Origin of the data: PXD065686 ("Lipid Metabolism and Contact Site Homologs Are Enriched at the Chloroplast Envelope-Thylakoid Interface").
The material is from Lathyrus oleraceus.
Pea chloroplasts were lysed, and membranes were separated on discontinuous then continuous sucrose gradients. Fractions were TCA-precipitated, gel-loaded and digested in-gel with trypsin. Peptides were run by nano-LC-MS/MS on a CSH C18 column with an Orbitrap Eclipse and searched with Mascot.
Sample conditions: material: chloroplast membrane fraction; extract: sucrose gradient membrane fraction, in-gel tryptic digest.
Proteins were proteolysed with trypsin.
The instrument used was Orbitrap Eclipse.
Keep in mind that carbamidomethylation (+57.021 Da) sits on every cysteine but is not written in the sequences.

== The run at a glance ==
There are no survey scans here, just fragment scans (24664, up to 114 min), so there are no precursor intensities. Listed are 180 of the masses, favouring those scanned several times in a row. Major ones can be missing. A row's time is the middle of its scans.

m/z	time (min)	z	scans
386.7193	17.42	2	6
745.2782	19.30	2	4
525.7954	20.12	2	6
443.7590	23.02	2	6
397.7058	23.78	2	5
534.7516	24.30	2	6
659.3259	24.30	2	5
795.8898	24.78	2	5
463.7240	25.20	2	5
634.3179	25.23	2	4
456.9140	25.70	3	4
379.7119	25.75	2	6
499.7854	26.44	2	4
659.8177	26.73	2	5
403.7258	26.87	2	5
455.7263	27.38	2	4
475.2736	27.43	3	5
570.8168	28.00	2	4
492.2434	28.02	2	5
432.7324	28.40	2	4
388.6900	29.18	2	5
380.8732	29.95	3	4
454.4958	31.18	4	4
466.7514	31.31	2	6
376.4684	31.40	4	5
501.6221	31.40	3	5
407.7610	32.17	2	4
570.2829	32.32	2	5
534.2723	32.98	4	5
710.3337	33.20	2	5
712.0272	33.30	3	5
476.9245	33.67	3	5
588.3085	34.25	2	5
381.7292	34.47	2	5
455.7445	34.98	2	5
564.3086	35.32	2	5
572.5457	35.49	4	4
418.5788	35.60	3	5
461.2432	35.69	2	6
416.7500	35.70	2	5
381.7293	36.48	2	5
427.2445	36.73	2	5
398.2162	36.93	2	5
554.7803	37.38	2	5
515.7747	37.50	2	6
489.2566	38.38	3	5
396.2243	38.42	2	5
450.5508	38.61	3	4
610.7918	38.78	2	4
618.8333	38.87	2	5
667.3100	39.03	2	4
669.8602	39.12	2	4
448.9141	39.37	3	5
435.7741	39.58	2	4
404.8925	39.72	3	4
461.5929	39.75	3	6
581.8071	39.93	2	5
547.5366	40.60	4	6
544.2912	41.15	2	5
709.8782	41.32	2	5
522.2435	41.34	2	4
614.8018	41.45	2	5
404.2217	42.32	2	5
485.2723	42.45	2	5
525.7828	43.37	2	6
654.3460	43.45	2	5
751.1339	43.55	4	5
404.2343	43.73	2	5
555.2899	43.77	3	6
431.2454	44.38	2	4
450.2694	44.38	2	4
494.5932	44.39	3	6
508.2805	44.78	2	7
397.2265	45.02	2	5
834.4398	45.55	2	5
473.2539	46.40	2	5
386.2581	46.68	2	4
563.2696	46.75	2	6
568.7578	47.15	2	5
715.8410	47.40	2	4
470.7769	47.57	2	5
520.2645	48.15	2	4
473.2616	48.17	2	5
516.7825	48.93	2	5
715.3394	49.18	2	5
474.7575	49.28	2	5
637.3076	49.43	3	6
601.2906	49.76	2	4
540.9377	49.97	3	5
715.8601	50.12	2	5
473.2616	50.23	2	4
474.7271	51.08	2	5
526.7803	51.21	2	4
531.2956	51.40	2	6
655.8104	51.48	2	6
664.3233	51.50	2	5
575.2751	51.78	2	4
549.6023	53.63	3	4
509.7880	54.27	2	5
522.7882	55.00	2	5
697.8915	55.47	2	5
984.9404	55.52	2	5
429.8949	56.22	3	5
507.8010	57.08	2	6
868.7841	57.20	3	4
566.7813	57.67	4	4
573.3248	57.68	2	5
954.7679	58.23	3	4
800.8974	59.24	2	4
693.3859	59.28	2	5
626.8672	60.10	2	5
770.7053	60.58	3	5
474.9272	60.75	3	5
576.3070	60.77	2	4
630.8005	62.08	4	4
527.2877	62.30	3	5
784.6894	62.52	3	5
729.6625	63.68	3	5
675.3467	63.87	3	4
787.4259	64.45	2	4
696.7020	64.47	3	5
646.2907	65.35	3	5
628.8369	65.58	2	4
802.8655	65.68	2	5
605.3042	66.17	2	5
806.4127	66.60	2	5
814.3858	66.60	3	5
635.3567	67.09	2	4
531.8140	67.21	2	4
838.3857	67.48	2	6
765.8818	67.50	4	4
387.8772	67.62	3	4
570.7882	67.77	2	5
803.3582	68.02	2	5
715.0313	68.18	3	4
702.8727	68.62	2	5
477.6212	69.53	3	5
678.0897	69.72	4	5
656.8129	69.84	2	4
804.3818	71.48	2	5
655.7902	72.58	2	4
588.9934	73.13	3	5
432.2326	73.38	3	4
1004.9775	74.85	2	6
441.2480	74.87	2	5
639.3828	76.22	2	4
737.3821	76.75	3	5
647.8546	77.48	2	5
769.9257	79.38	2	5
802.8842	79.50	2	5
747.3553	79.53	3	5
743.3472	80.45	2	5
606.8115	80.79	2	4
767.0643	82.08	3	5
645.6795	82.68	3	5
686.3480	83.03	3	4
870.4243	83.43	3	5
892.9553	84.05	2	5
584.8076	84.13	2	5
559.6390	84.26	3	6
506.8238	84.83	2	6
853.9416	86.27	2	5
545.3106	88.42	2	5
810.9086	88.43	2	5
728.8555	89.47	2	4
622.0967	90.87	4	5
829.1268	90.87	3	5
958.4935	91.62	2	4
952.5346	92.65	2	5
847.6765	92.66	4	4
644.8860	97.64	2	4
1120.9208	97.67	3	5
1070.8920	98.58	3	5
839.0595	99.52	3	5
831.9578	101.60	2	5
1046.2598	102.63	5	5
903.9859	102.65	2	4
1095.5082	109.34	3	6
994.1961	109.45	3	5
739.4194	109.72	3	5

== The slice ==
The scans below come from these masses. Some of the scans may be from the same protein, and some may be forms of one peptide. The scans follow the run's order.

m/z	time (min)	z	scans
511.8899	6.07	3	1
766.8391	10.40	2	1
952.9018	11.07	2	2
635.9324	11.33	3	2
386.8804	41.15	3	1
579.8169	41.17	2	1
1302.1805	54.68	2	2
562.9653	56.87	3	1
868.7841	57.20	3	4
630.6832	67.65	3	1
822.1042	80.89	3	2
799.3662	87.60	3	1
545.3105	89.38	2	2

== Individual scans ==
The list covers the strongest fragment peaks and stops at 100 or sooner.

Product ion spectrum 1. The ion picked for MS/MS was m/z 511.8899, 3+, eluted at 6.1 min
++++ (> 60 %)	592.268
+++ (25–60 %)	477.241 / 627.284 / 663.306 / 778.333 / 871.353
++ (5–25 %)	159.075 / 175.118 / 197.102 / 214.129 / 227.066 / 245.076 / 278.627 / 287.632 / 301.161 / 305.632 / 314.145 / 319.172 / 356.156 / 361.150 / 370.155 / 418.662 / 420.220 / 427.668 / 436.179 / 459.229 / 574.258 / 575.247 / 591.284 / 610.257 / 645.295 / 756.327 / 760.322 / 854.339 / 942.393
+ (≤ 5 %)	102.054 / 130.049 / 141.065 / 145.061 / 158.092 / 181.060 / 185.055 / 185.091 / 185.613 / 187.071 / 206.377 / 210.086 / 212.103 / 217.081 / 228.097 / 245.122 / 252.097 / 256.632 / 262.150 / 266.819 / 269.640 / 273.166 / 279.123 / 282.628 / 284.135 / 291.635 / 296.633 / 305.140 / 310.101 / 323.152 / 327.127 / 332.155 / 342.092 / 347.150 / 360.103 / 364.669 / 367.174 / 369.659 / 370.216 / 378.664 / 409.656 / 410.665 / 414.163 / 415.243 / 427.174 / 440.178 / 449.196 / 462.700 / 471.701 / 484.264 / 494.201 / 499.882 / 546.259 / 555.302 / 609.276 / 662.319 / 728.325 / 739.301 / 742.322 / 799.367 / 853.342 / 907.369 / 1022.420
Annotated peaks:
ion	m/z
imm E	102.054
GT-H2O internal	141.065
GS internal	145.061
y1-NH3	158.092
GT internal	159.075
y1	175.118
SP internal	185.091
DA internal	187.071
b2-NH3	197.102
PN internal	212.103
b2	214.129
DE-CO internal	217.081
DE-H2O internal	227.066
DE internal	245.076
y2-NH3	245.122
b5++	256.632
y2	262.150
a3	273.166
b3-NH3	284.135
y6-H2O++	287.632
y6++	296.633
b3	301.161
b6-H2O++	305.140
b6-NH3++	305.632
b6++	314.145
y3	319.172
y7-H2O++	323.152
PND internal	327.127
y7++	332.155
DED-H2O internal	342.092
DED internal	360.103
b7-H2O++	369.659
b7-NH3++	370.155
b7++	378.664
SPND internal	414.163
y4	420.220
b8-H2O++	427.174
b8-NH3++	427.668
b8++	436.179
y5-H2O	459.229
b9-H2O++	462.700
b9++	471.701
y5	477.241
y6-H2O	574.258
y6-NH3	575.247
y6	592.268
b6-H2O	609.276
b6-NH3	610.257
b6	627.284
y7-H2O	645.295
y7	663.306
b7-NH3	739.301
b7	756.327
y8-H2O	760.322
y8	778.333
b8-H2O	853.342
b8	871.353
y9	907.369
b9	942.393
Interpretation: GRSPNDEDAN[+0.9840]GTGSR (very high, 99%)
Source protein: Uncharacterized protein (KIW84_064789, A0A9D4WFA7)

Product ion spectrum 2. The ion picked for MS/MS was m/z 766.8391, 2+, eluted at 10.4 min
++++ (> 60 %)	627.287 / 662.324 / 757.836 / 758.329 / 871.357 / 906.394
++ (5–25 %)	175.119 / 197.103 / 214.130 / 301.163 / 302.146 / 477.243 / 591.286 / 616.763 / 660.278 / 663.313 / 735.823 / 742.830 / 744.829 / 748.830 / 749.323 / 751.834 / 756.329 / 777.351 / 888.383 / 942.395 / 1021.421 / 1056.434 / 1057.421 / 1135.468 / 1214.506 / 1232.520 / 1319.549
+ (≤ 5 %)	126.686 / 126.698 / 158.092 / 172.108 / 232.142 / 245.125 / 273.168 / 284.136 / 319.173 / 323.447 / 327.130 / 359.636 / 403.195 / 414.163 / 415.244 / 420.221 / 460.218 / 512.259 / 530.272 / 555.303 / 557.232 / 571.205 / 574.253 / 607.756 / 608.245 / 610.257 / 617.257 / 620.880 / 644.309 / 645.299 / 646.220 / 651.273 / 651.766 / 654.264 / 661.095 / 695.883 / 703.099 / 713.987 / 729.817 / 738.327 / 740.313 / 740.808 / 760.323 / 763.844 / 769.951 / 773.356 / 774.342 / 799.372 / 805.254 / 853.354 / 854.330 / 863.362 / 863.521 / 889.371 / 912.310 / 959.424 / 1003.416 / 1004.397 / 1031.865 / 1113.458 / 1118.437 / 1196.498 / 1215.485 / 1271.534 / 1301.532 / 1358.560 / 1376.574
Compared with scan 1, this peptide measures about 0.98 Da lighter. Shared peaks include scan 1's b6, b7, b8, b9, y1, y3, y4 and y5. Moved by the same mass: that scan's y6 to 591.286, y7 to 662.324, y8 to 777.351, y9 to 906.394.
Annotated peaks:
ion	m/z
y1-NH3	158.092
y1	175.119
b2-NH3	197.103
b2	214.130
y2-NH3	245.125
a3	273.168
b3-NH3	284.136
b3	301.163
y3-NH3	302.146
y3	319.173
PND internal	327.130
y4-NH3	403.195
SPND internal	414.163
y4	420.221
y5-NH3	460.218
y5	477.243
b5	512.259
b11++	557.232
PNDED internal	571.205
y6	591.286
b12++	607.756
y12-NH3++	608.245
b6-NH3	610.257
y12++	616.763
b6	627.287
y7-H2O	644.309
y7-NH3	645.299
y13-H2O++	651.273
y13-NH3++	651.766
y13++	660.278
y7	662.324
y14-NH3++	729.817
y14++	738.327
b7	756.329
precursor-H2O++	757.836
precursor-NH3++	758.329
y8-NH3	760.323
y8	777.351
b8-H2O	853.354
b8-NH3	854.330
b8	871.357
y9-H2O	888.383
y9-NH3	889.371
y9	906.394
b9	942.395
y10-H2O	1003.416
y10-NH3	1004.397
y10	1021.421
b10	1056.434
b11	1113.458
y11-NH3	1118.437
y11	1135.468
b12-H2O	1196.498
b12	1214.506
y12-NH3	1215.485
y12	1232.520
b13	1271.534
y13-H2O	1301.532
y13	1319.549
b14	1358.560
Interpretation: GRSPNDEDANGTGSR (very high, 99%)
Source protein: Uncharacterized protein (KIW84_064789, A0A9D4WFA7)

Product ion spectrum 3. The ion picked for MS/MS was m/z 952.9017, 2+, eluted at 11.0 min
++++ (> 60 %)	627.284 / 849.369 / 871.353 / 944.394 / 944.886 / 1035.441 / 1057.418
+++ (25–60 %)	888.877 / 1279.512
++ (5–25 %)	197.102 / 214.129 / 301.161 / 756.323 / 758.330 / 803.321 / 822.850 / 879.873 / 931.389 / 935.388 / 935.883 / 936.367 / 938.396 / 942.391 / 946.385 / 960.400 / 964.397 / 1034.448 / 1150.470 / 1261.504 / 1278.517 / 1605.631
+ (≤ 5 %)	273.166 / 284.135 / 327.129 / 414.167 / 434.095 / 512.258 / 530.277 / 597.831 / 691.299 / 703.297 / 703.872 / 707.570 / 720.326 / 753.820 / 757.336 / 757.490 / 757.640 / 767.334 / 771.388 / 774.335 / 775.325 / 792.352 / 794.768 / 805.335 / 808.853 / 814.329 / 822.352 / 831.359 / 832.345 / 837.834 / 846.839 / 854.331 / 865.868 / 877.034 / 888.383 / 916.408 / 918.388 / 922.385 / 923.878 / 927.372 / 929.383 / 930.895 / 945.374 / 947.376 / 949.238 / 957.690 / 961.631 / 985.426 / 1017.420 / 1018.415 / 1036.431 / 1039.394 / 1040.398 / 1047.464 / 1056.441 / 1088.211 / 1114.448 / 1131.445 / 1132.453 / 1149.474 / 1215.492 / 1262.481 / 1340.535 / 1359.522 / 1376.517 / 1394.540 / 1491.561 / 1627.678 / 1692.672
Compared with scan 2, this peptide measures about 372.13 Da heavier. Shared peaks include scan 2's b2, b3, b5, b6, b7, b8, b9 and b10. Moved by the same mass: that scan's y3 to 691.299 (y6 here), y4 to 792.352 (y7 here), y5 to 849.369 (y8 here), y7 to 1034.448 (y10 here), y8 to 1149.474 (y11 here).
Annotated peaks:
ion	m/z
b2-NH3	197.102
b2	214.129
a3	273.166
b3-NH3	284.135
b3	301.161
PND internal	327.129
b5	512.258
b6	627.284
y6	691.299
b7	756.323
y7-H2O	774.335
y7-NH3	775.325
y7	792.352
b16++	822.352
y8-H2O	831.359
y8-NH3	832.345
y16-NH3++	837.834
y8	849.369
b8-NH3	854.331
b8	871.353
b9	942.391
precursor-NH3++	944.394
y9-NH3	946.385
y10-NH3	1017.420
y10-NH3 13C	1018.415
y10	1034.448
b10	1056.441
y11-NH3	1132.453
y11	1149.474
y12	1278.517
b14-H2O	1340.535
y13-NH3	1376.517
Interpretation: GRSPNDEDANGTGSRENE (very high, 99%)
Source protein: Uncharacterized protein (KIW84_064789, A0A9D4WFA7)

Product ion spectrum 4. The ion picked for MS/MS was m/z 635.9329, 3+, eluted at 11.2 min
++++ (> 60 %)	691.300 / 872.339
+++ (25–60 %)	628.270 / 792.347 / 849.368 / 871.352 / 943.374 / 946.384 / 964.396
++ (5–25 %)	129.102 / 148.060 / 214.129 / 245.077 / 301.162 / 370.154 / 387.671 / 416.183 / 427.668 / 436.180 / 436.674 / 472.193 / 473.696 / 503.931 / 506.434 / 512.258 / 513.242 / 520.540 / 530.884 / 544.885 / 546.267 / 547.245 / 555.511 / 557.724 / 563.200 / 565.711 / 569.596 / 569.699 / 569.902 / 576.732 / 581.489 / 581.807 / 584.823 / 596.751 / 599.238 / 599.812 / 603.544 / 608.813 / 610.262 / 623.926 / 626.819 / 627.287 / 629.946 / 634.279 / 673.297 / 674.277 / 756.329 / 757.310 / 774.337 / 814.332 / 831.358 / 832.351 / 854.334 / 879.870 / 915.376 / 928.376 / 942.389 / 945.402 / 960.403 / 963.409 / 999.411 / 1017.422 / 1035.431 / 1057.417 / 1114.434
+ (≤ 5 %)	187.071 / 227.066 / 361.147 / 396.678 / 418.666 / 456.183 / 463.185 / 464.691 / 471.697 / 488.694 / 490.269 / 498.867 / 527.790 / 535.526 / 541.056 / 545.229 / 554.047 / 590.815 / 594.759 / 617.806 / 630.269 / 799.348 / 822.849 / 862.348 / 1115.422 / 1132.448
Against scan 3, this peptide measures about 0.99 Da heavier. Recurring here: that scan's b2, b3, y6, y7 and y8. Moved by the same mass: scan 3's b5 to 513.242, b6 to 628.270, b7 to 757.310, b8 to 872.339, b9 to 943.374.
Annotated peaks:
ion	m/z
y1	148.060
DA internal	187.071
b2	214.129
y2-NH3	245.077
b3	301.162
b7-H2O++	370.154
y7-H2O++	387.671
y7++	396.678
y8-H2O++	416.183
b8-H2O++	427.668
b8++	436.674
b9-H2O++	463.185
b9++	472.193
y9-NH3++	473.696
b5	513.242
y4	547.245
b11++	557.724
b12-H2O++	599.238
b6-H2O	610.262
b6	628.270
y5	634.279
y6-H2O	673.297
y6-NH3	674.277
y6	691.300
b7	757.310
y7-H2O	774.337
y7	792.347
b16-NH3++	814.332
b16++	822.849
y8-H2O	831.358
y8-NH3	832.351
y8	849.368
b8-H2O	854.334
b17-NH3++	871.352
b8	872.339
b17++	879.870
a9	915.376
b9	943.374
y9-H2O	945.402
y9-NH3	946.384
y9	963.409
y10-NH3	1017.422
b10	1057.417
b11	1114.434
y11-NH3	1132.448
Interpretation: GRSPN[+0.9840]DEDANGTGSRENE (moderate, 70%); or GRSPNDEDAN[+0.9840]GTGSRENE (very low, 25%)
The fragments leave the site open.
Source protein: Uncharacterized protein (KIW84_064789, A0A9D4WFA7)

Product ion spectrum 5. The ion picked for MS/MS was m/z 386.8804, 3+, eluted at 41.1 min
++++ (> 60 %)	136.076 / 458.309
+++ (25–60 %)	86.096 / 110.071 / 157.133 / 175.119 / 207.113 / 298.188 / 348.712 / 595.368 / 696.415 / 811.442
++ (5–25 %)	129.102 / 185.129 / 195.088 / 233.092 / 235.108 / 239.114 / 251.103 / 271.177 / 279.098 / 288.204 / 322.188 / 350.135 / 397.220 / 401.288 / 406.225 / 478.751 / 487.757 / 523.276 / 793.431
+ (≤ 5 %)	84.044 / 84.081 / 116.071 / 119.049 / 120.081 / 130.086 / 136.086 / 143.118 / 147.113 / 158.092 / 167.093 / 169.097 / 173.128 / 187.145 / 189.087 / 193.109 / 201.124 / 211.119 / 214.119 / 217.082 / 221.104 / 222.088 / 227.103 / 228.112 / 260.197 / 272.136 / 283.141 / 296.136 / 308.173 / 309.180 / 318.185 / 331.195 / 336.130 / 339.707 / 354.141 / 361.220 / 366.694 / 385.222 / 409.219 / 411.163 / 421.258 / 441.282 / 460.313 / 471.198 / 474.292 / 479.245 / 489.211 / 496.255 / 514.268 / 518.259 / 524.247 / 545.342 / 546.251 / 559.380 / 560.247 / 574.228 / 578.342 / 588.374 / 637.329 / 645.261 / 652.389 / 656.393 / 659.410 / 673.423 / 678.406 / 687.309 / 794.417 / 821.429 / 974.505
Annotated peaks:
ion	m/z
imm L/I	86.096
imm H	110.071
imm Y	136.076
a2	157.133
y1-NH3	158.092
HG-CO internal	167.093
y1	175.119
b2	185.129
DT-CO internal	189.087
HG internal	195.088
AY-CO internal	207.113
TH-CO internal	211.119
DT internal	217.082
TH-H2O internal	221.104
AY internal	235.108
TH internal	239.114
YD-CO internal	251.103
y2-NH3	271.177
YD internal	279.098
y2	288.204
THG internal	296.136
y5++	298.188
HGI internal	308.173
DTH-H2O internal	336.130
y6-H2O++	339.707
y6++	348.712
AYD internal	350.135
DTH internal	354.141
y7-H2O++	397.220
y3	401.288
y7++	406.225
THGI internal	409.219
DTHG internal	411.163
HGII internal	421.258
y4-NH3	441.282
y4	458.309
y8-H2O++	478.751
y8-NH3++	479.245
y8++	487.757
y9-H2O++	514.268
y9++	523.276
b5-H2O	546.251
y5-NH3	578.342
y5	595.368
y6-H2O	678.406
y6	696.415
y7-H2O	793.431
y7-NH3	794.417
y7	811.442
y8	974.505
Interpretation: LAYDTHGIIR (very high, 99%)
Source protein: transaldolase (KIW84_042157, A0A9D5AMD5)

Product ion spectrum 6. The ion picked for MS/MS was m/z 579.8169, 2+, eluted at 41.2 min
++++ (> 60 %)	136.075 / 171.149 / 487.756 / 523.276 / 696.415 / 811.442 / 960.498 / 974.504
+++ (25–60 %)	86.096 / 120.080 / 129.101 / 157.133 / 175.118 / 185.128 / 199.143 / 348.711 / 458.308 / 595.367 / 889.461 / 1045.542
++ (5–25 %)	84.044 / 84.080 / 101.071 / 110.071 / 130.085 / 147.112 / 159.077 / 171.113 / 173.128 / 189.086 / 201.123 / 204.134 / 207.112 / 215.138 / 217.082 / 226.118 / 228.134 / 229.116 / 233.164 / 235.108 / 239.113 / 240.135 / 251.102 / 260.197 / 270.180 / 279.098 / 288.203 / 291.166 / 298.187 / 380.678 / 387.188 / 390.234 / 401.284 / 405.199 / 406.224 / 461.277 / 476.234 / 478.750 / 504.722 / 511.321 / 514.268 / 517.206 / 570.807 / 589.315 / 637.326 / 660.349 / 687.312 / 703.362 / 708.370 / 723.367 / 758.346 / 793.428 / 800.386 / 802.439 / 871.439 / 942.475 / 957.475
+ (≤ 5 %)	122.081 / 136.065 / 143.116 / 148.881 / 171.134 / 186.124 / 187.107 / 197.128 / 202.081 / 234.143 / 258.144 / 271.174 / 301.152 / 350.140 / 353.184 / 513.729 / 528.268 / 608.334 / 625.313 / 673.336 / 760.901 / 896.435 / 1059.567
Same neutral mass as scan 5, in a different charge state and at about the same time. Shared peaks include that scan's y5++, y6, y6++, y7, y7++, y8, y8++ and y9++.
Annotated peaks:
ion	m/z
imm L/I	86.096
imm H	110.071
imm Y	136.075
GI-CO internal	143.116
a2	157.133
GI internal	171.113
y1	175.118
b2	185.128
DT-CO internal	189.086
AY-CO internal	207.112
DT internal	217.082
AY internal	235.108
TH internal	239.113
YD-CO internal	251.102
y2-NH3	271.174
YD internal	279.098
y2	288.203
y5++	298.187
y6++	348.711
y3	401.284
y7++	406.224
y4	458.308
y8-H2O++	478.750
y8++	487.756
y9-H2O++	514.268
YDTH internal	517.206
y9++	523.276
precursor-H2O++	570.807
y5	595.367
y6	696.415
b7	758.346
y7-H2O	793.428
y7	811.442
y8-NH3	957.475
y8	974.504
y9	1045.542
Interpretation: LAYDTHGIIR (very high, 99%)
Source protein: transaldolase (KIW84_042157, A0A9D5AMD5)

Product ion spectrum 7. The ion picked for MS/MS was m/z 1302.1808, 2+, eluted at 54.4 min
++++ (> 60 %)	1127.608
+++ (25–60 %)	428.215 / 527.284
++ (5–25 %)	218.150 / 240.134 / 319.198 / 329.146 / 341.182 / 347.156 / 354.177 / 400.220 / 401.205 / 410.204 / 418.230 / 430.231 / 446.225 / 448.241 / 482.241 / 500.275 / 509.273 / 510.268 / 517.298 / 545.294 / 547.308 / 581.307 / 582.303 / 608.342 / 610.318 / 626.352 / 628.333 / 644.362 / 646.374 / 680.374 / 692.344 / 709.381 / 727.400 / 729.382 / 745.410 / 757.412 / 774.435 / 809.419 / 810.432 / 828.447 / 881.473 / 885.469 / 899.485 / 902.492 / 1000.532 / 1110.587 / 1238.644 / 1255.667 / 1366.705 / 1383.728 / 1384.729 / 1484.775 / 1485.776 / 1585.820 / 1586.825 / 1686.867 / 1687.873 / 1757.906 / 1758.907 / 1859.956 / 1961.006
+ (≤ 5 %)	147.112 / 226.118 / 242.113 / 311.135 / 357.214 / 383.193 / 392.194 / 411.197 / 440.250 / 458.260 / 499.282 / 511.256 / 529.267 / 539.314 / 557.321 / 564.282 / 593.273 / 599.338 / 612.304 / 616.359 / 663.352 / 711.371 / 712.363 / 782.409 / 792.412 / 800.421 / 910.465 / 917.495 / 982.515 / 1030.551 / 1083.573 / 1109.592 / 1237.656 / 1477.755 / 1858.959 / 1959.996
Annotated peaks:
ion	m/z
y1	147.112
y2	218.150
QP internal	226.118
y3	319.198
b4-H2O	329.146
b4	347.156
QQP internal	354.177
GTVV internal	357.214
VETA internal	401.205
a5	418.230
b5-H2O	428.215
y4-H2O	430.231
b5	446.225
y4	448.241
a6	517.298
b6-H2O	527.284
b6	545.294
y5	547.308
PQQQV internal	581.307
b7-H2O	626.352
b7	644.362
y6	646.374
PQQQVV internal	680.374
b8-H2O	727.400
b8	745.410
y7-NH3	757.412
y7	774.435
b9-H2O	828.447
y8-NH3	885.469
b10-H2O	899.485
y8	902.492
b10	917.495
b11-H2O	1000.532
y9	1030.551
y10-H2O	1109.592
y10-NH3	1110.587
y10	1127.608
y11-H2O	1237.656
y11-NH3	1238.644
y11	1255.667
y12-NH3	1366.705
y12	1383.728
y12 13C	1384.729
y13	1484.775
y13 13C	1485.776
y14	1585.820
y14 13C	1586.825
y15	1686.867
y15 13C	1687.873
y16	1757.906
y16 13C	1758.907
y17	1858.959
y17 13C	1859.956
y18	1959.996
Interpretation: STGTVVVTTATTTQQPQQQVVETAK (very high, 99%)
Source protein: Uncharacterized protein (KIW84_064789, A0A9D4WFA7)

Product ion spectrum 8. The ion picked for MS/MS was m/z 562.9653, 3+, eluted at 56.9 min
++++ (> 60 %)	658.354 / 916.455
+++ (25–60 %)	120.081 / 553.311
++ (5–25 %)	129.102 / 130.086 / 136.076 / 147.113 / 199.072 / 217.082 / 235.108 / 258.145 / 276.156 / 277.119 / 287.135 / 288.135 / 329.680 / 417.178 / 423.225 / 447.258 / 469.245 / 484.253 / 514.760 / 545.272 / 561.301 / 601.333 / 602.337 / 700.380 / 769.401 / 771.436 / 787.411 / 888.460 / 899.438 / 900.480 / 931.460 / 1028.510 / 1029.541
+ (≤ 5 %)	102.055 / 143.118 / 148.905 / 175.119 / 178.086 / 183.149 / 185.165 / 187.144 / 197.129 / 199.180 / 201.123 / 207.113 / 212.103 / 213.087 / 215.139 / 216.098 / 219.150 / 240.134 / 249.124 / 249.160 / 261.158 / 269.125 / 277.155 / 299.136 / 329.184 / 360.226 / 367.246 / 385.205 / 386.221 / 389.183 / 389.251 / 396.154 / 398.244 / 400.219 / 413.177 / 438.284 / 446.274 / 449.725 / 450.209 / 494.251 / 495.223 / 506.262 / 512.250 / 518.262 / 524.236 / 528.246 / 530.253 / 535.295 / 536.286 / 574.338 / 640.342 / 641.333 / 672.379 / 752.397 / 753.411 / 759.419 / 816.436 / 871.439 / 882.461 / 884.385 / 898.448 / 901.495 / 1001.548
Annotated peaks:
ion	m/z
imm E	102.055
imm F	120.081
y1-H2O	129.102
y1-NH3	130.086
y1	147.113
b3-H2O++	175.119
SE-H2O internal	199.072
FS-CO internal	207.113
PN internal	212.103
SE internal	217.082
FS internal	235.108
PNS internal	299.136
y7++	329.680
y4	360.226
b3	367.246
b7-H2O++	385.205
y8++	386.221
PNSGG internal	413.177
b4	438.284
y5	447.258
b8-H2O++	449.725
PNSGGV internal	512.250
b5-H2O	535.295
b5-NH3	536.286
b5	553.311
y6	561.301
y7-H2O	640.342
y7-NH3	641.333
y7	658.354
b6	700.380
a7	759.419
b7-H2O	769.401
y8	771.436
b7	787.411
a8	888.460
b8-H2O	898.448
y9	900.480
b8	916.455
a9	1001.548
b9	1029.541
Interpretation: RPIADFSELPNSGGVK (very high, 99%)
Source protein: peptidylprolyl isomerase (KIW84_062167, A0A9D4W4L5)

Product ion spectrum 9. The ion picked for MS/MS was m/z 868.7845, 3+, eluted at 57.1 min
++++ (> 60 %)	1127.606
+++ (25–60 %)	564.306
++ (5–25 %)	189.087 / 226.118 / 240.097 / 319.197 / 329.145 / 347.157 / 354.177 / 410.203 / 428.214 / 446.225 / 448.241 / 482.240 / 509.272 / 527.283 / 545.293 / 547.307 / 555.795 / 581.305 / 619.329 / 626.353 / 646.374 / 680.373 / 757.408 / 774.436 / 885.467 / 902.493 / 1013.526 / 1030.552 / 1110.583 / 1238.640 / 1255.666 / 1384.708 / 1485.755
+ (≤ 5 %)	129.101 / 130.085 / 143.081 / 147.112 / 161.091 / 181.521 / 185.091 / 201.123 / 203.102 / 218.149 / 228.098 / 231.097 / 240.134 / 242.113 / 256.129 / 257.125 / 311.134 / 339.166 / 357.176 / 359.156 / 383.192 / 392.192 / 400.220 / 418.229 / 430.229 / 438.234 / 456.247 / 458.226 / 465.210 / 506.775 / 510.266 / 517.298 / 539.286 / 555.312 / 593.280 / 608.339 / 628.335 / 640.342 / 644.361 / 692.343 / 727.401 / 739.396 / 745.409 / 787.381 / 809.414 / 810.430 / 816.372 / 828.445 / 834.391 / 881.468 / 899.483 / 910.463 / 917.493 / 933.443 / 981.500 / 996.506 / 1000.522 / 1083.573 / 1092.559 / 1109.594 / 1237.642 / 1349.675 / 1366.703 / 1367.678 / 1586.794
Compared with scan 7, the neutral mass is about 0.98 Da heavier. Recurring here: that scan's y4, y5, y6, y7, y8, y9, y10 and y11. Shifted by that mass: scan 7's y12 to 1384.708, y13 to 1485.755, y14 to 1586.794.
Annotated peaks:
ion	m/z
y1-H2O	129.101
y1-NH3	130.085
y1	147.112
a2	161.091
TT-H2O internal	185.091
b2	189.087
y2-NH3	201.123
TT internal	203.102
y2	218.149
QP internal	226.118
b3-H2O	228.098
TQ[+0.9840] internal	231.097
QQ internal	257.125
y3	319.197
b4-H2O	329.145
b4	347.157
QPQ internal	354.177
TQ[+0.9840]Q internal	359.156
a5	418.229
b5-H2O	428.214
y4-H2O	430.229
b5	446.225
y4	448.241
QVVE internal	456.247
y9-H2O++	506.775
a6	517.298
b6-H2O	527.283
b6	545.293
y5	547.307
y10-NH3++	555.795
y10++	564.306
PQQQV internal	581.305
y11-H2O++	619.329
b7-H2O	626.353
y11++	628.335
b7	644.361
y6	646.374
PQQQVV internal	680.373
b8-H2O	727.401
b8	745.409
y7-NH3	757.408
y7	774.436
b9-H2O	828.445
y8-NH3	885.467
b10-H2O	899.483
y8	902.493
b10	917.493
b11-H2O	1000.522
y9-NH3	1013.526
y9	1030.552
y10-H2O	1109.594
y10-NH3	1110.583
y10	1127.606
y11-H2O	1237.642
y11-NH3	1238.640
y11	1255.666
b14	1349.675
y12-H2O	1366.703
y12-NH3	1367.678
y12	1384.708
y13	1485.755
y14	1586.794
Interpretation: STGTVVVTTATTTQ[+0.9840]QPQQQVVETAK (very high, 99%)
Source protein: Uncharacterized protein (KIW84_064789, A0A9D4WFA7)

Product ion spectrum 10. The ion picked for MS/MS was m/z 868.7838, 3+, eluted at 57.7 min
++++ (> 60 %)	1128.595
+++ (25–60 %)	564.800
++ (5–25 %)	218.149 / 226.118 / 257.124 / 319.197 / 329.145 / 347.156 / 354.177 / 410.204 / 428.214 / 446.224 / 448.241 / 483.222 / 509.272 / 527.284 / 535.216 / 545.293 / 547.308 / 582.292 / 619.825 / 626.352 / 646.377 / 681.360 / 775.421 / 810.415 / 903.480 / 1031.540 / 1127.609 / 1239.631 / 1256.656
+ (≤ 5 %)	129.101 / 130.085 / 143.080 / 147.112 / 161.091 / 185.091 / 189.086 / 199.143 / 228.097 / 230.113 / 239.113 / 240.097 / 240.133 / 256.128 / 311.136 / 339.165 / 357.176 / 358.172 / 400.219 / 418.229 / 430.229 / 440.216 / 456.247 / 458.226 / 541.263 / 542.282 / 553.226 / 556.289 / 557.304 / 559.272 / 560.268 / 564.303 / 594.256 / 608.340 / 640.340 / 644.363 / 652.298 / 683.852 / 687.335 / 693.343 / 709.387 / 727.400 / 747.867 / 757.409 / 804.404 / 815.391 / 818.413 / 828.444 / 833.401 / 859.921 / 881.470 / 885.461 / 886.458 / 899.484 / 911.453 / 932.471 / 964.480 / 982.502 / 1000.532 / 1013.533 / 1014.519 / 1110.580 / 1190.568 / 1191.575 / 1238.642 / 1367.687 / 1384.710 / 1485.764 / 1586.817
The same precursor as scan 9. A modification may sit on another residue here, which would move the fragments between the two sites. Recurring here: that scan's y2, y3, y4, y5, y6, y12, y13 and y14.
Annotated peaks:
ion	m/z
y1-H2O	129.101
y1-NH3	130.085
y1	147.112
a2	161.091
b2	189.086
VV internal	199.143
y2	218.149
QP internal	226.118
b3-H2O	228.097
TQ internal	230.113
QQ internal	257.124
y3	319.197
b4-H2O	329.145
b4	347.156
QQP internal	354.177
QQ[+0.9840]V internal	357.176
TQQ internal	358.172
a5	418.229
b5-H2O	428.214
y4-H2O	430.229
b5	446.224
y4	448.241
QQ[+0.9840]VV internal	456.247
PQQQ[+0.9840] internal	483.222
b6-H2O	527.284
b6	545.293
y5	547.308
y10-NH3++	556.289
y10++	564.800
PQQQ[+0.9840]V internal	582.292
y11-H2O++	619.825
b7-H2O	626.352
b7	644.363
y6	646.377
PQQQ[+0.9840]VV internal	681.360
y12-H2O++	683.852
b8-H2O	727.400
y7-H2O	757.409
y7	775.421
b9-H2O	828.444
y8-H2O	885.461
y8-NH3	886.458
b10-H2O	899.484
y8	903.480
b11-H2O	1000.532
y9-H2O	1013.533
y9-NH3	1014.519
y9	1031.540
y10-H2O	1110.580
y10	1128.595
y11-H2O	1238.642
y11-NH3	1239.631
y11	1256.656
y12-NH3	1367.687
y12	1384.710
y13	1485.764
y14	1586.817
Interpretation: STGTVVVTTATTTQQPQQQ[+0.9840]VVETAK (very high, 98%)
Source protein: Uncharacterized protein (KIW84_064789, A0A9D4WFA7)

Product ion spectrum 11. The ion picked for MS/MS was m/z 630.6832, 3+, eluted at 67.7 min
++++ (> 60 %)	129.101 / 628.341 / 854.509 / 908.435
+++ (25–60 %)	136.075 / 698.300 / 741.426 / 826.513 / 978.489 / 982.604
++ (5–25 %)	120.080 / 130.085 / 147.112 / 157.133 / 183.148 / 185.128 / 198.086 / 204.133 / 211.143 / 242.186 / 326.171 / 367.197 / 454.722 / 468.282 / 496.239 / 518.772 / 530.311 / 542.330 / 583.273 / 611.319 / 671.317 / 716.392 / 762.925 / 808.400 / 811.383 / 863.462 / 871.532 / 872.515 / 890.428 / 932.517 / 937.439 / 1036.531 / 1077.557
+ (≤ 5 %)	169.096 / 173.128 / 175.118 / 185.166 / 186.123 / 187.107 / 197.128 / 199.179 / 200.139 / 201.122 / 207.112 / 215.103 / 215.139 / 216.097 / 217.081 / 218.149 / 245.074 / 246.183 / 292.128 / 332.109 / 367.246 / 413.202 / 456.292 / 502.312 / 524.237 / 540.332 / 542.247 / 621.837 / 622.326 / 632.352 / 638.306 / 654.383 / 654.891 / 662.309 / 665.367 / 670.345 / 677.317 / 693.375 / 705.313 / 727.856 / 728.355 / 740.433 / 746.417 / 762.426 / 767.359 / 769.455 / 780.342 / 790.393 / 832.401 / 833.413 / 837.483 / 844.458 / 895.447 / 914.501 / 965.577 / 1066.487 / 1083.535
Annotated peaks:
ion	m/z
y1-H2O	129.101
y1-NH3	130.085
imm Y	136.075
y1	147.112
TV-CO internal	173.128
PL-CO internal	183.148
y2-H2O	186.123
y2-NH3	187.107
TV internal	201.122
y2	204.133
PL internal	211.143
SE internal	217.081
LK internal	242.186
PLN[+0.9840] internal	326.171
N[+0.9840]SE internal	332.109
y3	367.197
PLN[+0.9840]S internal	413.202
y8++	454.722
b4	456.292
y4	496.239
y9++	518.772
b10++	540.332
PLN[+0.9840]SE internal	542.247
y5	583.273
b6-NH3	611.319
b6	628.341
b12++	654.383
y6	698.300
PLN[+0.9840]SEY internal	705.313
b7	741.426
b14++	762.426
y7	811.383
a8	826.513
b8-NH3	837.483
b8	854.509
b16-H2O++	863.462
y8-H2O	890.428
y8	908.435
b9-NH3	965.577
b9	982.604
y9	1036.531
Interpretation: RTVVGDLLKPLN[+0.9840]SEYGK (very high, 99%)
Source protein: Photosystem II reaction center protein H (psbH, D5MAL9)

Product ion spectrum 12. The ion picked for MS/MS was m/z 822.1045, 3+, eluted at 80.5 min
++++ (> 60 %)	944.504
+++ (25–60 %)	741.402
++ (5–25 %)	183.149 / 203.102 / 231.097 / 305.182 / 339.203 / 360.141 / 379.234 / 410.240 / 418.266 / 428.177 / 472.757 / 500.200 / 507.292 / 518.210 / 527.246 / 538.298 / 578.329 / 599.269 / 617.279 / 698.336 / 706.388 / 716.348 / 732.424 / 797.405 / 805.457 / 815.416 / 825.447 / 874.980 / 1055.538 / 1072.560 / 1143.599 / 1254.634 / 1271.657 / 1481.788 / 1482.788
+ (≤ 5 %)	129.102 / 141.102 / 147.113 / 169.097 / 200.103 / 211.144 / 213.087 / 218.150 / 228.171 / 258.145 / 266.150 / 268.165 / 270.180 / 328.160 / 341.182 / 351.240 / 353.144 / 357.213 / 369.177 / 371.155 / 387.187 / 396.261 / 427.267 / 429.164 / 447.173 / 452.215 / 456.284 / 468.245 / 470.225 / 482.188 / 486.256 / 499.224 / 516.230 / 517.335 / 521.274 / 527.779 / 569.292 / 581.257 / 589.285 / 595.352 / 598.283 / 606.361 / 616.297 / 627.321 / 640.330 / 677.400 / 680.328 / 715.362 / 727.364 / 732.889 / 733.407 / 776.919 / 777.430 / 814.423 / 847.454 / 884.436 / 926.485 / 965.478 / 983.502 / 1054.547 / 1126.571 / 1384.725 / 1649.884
Annotated peaks:
ion	m/z
y1-H2O	129.102
PA-CO internal	141.102
y1	147.113
PA internal	169.097
PL-CO internal	183.149
QA internal	200.103
a2	203.102
PL internal	211.144
b2-H2O	213.087
y2	218.150
b2	231.097
SAV internal	258.145
PAP internal	266.150
VPA internal	268.165
AVV internal	270.180
y3	305.182
QAQ internal	328.160
PLQ internal	339.203
SAVV internal	357.213
b3	360.141
PAPL internal	379.234
Q[+0.9840]SAV internal	387.187
APLQ internal	410.240
y4	418.266
QPDS internal	428.177
b4-H2O	429.164
b4	447.173
y9++	472.757
b5-H2O	500.200
PAPLQ internal	507.292
y5	517.335
b5	518.210
PDSQV internal	527.246
y10-H2O++	527.779
PLQAQ internal	538.298
PAPLQA internal	578.329
a6	589.285
b6-H2O	599.269
b6	617.279
y12-H2O++	627.321
PDSQVL internal	640.330
b7-H2O	698.336
b7	716.348
y7	732.424
y14-NH3++	732.889
y14++	741.402
y15++	776.919
b8-H2O	797.405
b8	815.416
y16++	825.447
y8	847.454
y17++	874.980
y9-H2O	926.485
y9	944.504
b10	983.502
y10-H2O	1054.547
y10-NH3	1055.538
y10	1072.560
y11-NH3	1126.571
y11	1143.599
y12-NH3	1254.634
y12	1271.657
y14	1481.788
y14 13C	1482.788
y16	1649.884
Interpretation: TEQ[+0.9840]SAVVVPAPLQAQPDSQVLSAK (very high, 99%)
Source protein: Uncharacterized protein (KIW84_064789, A0A9D4WFA7)

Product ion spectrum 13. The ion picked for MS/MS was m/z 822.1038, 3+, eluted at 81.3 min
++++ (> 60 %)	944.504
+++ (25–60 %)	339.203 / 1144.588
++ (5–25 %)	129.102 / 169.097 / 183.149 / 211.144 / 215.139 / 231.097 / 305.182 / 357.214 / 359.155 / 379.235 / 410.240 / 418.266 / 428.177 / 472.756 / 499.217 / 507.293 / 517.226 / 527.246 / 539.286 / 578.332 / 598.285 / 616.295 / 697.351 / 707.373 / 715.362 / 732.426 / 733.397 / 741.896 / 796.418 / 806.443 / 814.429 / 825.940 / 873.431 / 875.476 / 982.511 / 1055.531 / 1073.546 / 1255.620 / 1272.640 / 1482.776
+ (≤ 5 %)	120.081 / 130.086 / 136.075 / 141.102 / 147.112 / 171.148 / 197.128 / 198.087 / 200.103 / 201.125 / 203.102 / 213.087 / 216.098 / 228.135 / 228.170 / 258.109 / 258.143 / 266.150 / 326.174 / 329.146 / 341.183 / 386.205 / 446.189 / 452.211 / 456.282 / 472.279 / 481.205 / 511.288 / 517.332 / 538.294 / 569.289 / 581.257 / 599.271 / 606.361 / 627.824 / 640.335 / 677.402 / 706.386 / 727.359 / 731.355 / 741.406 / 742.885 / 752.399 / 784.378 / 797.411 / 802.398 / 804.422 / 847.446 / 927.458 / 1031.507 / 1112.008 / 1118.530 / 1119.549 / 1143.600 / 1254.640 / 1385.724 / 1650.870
Same precursor as scan 12. A modification may sit on another residue here, which would move the fragments between the two sites. The peaks in common include that scan's y1, y3, y4, y5, y7, y8, y9 and y9++.
Annotated peaks:
ion	m/z
y1-H2O	129.102
y1-NH3	130.086
PA-CO internal	141.102
y1	147.112
PA internal	169.097
PL-CO internal	183.149
VP internal	197.128
QS-H2O internal	198.087
QA internal	200.103
y2-NH3	201.125
a2	203.102
PL internal	211.144
b2-H2O	213.087
QS internal	216.098
QV internal	228.135
b2	231.097
EQ internal	258.109
SAV internal	258.143
PAP internal	266.150
y3	305.182
QAQ[+0.9840] internal	329.146
PLQ internal	339.203
SAVV internal	357.214
b3	359.155
PAPL internal	379.235
QSAV internal	386.205
APLQ internal	410.240
y4	418.266
b4-H2O	428.177
b4	446.189
y9++	472.756
b5-H2O	499.217
PAPLQ internal	507.293
b5	517.226
y5	517.332
PDSQV internal	527.246
PLQAQ[+0.9840] internal	539.286
PAPLQA internal	578.332
b6-H2O	598.285
b6-NH3	599.271
b6	616.295
y12-H2O++	627.824
b7-H2O	697.351
b7	715.362
y7	732.426
y14++	741.896
b8-H2O	796.418
b8-NH3	797.411
b8	814.429
y16++	825.940
y8	847.446
y17++	875.476
y9	944.504
b10	982.511
y10-H2O	1055.531
y10	1073.546
y11	1144.588
y12-H2O	1254.640
y12-NH3	1255.620
y12	1272.640
y13	1385.724
y14	1482.776
y16	1650.870
Interpretation: TEQSAVVVPAPLQAQ[+0.9840]PDSQVLSAK (very high, 99%)
Source protein: Uncharacterized protein (KIW84_064789, A0A9D4WFA7)

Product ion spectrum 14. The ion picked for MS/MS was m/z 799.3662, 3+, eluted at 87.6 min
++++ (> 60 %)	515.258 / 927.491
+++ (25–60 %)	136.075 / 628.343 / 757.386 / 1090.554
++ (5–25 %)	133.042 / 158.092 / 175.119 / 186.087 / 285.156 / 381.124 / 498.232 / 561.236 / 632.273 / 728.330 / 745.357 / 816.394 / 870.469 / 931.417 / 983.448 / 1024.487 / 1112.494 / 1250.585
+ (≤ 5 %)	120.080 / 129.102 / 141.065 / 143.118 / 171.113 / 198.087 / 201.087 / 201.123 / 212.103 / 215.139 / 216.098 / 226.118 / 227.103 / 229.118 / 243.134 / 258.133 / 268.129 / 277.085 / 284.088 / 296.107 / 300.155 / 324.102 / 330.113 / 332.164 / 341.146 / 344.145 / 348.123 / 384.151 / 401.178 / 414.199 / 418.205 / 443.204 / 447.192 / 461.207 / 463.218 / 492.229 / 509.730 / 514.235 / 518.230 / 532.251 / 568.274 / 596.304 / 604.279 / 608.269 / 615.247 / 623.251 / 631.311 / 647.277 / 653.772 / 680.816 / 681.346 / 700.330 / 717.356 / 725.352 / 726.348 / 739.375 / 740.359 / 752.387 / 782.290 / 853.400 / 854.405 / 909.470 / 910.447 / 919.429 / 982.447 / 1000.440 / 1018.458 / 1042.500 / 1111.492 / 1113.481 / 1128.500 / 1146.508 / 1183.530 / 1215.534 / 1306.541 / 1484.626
Annotated peaks:
ion	m/z
imm C(cam)	133.042
imm Y	136.075
AV-CO internal	143.118
a2	158.092
AV internal	171.113
y1	175.119
b2	186.087
SQ-H2O internal	198.087
VE-CO internal	201.123
PN internal	212.103
LE-CO internal	215.139
SQ internal	216.098
VE internal	229.118
LE internal	243.134
y4++	258.133
b3-NH3	268.129
EM[+15.9949] internal	277.085
b3	285.156
CY-CO internal	296.107
AVE internal	300.155
CY internal	324.102
EM[+15.9949]A-H2O internal	330.113
M[+15.9949]AL internal	332.164
PNE internal	341.146
EM[+15.9949]A internal	348.123
CYG internal	381.124
y3-NH3	401.178
b4	414.199
y3	418.205
AVEM[+15.9949] internal	447.192
EM[+15.9949]AL internal	461.207
YGLE internal	463.218
y4-NH3	498.232
y4	515.258
b5	561.236
b6-CH4SO	568.274
a6	604.279
b6-NH3	615.247
y5	628.343
b6	632.273
y11-H2O++	680.816
b7-NH3	728.330
y6-H2O	739.375
y6-NH3	740.359
b7	745.357
y6	757.386
b8	816.394
y7	870.469
y8	927.491
b9	931.417
y17-NH3++	983.448
b10-H2O	1000.440
b10	1018.458
y9	1090.554
b11-H2O	1128.500
b11	1146.508
y10	1250.585
b12	1306.541
Interpretation: NAVEM[+15.9949]ALADSQCYGLEIPNER (very high, 99%)
Source protein: transaldolase (KIW84_042157, A0A9D5AMD5)

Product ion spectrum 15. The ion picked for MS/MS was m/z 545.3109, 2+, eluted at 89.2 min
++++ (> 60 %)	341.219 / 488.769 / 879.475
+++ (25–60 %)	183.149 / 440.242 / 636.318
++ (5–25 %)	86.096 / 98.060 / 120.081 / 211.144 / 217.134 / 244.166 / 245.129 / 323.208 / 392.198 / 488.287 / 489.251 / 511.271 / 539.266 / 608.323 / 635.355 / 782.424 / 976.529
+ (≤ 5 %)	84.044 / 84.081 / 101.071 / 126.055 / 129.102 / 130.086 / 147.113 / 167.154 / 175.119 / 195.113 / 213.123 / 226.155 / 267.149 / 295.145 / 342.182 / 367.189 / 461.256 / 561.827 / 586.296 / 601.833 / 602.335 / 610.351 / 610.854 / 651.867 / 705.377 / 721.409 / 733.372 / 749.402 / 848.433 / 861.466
Annotated peaks:
ion	m/z
imm K-NH3	84.081
imm L/I	86.096
imm F	120.081
y1-H2O	129.102
y1-NH3	130.086
y1	147.113
a2	183.149
PP internal	195.113
b2	211.144
PF-CO internal	217.134
y2-H2O	226.155
y2	244.166
PF internal	245.129
FF-CO internal	267.149
FF internal	295.145
y3-H2O	323.208
y3	341.219
PPF internal	342.182
PFF internal	392.198
y7++	440.242
y4	488.287
y8++	488.769
PPFF internal	489.251
PFFF internal	539.266
b5	602.335
y5	635.355
PPFFF internal	636.318
a6	721.409
PPFFFP internal	733.372
b6	749.402
y6	782.424
y7	879.475
y8	976.529
Interpretation: LPPFFFPPK (very high, 99%)
Source protein: Uncharacterized protein (KIW84_064789, A0A9D4WFA7)

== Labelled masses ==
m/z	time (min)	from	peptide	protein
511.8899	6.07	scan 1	GRSPNDEDAN[+0.9840]GTGSR	Uncharacterized protein (A0A9D4WFA7)
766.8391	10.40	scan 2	GRSPNDEDANGTGSR	Uncharacterized protein (A0A9D4WFA7)
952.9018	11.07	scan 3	GRSPNDEDANGTGSRENE	Uncharacterized protein (A0A9D4WFA7)
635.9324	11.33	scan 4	GRSPN[+0.9840]DEDANGTGSRENE (site uncertain)	Uncharacterized protein (A0A9D4WFA7)
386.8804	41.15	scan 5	LAYDTHGIIR	transaldolase (A0A9D5AMD5)
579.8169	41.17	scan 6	LAYDTHGIIR	transaldolase (A0A9D5AMD5)
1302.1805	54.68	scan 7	STGTVVVTTATTTQQPQQQVVETAK	Uncharacterized protein (A0A9D4WFA7)
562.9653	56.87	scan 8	RPIADFSELPNSGGVK	peptidylprolyl isomerase (A0A9D4W4L5)
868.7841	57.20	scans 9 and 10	STGTVVVTTATTTQ[+0.9840]QPQQQVVETAK	Uncharacterized protein (A0A9D4WFA7)
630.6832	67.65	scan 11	RTVVGDLLKPLN[+0.9840]SEYGK	psbH
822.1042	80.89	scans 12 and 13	TEQ[+0.9840]SAVVVPAPLQAQPDSQVLSAK	Uncharacterized protein (A0A9D4WFA7)
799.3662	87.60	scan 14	NAVEM[+15.9949]ALADSQCYGLEIPNER	transaldolase (A0A9D5AMD5)
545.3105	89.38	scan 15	LPPFFFPPK	Uncharacterized protein (A0A9D4WFA7)

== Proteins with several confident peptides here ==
- Scans 1, 2, 3, 4, 7, 9, 10, 12, 13 and 15: 5 peptides of Uncharacterized protein (KIW84_064789, A0A9D4WFA7). These scans cover residues 31-55, 71-79, 102-125 and 158-175 of its 175 residues.
- Scans 5, 6 and 14: 2 peptides of transaldolase (KIW84_042157, A0A9D5AMD5). These scans cover residues 111-131 and 163-172 of its 397 residues.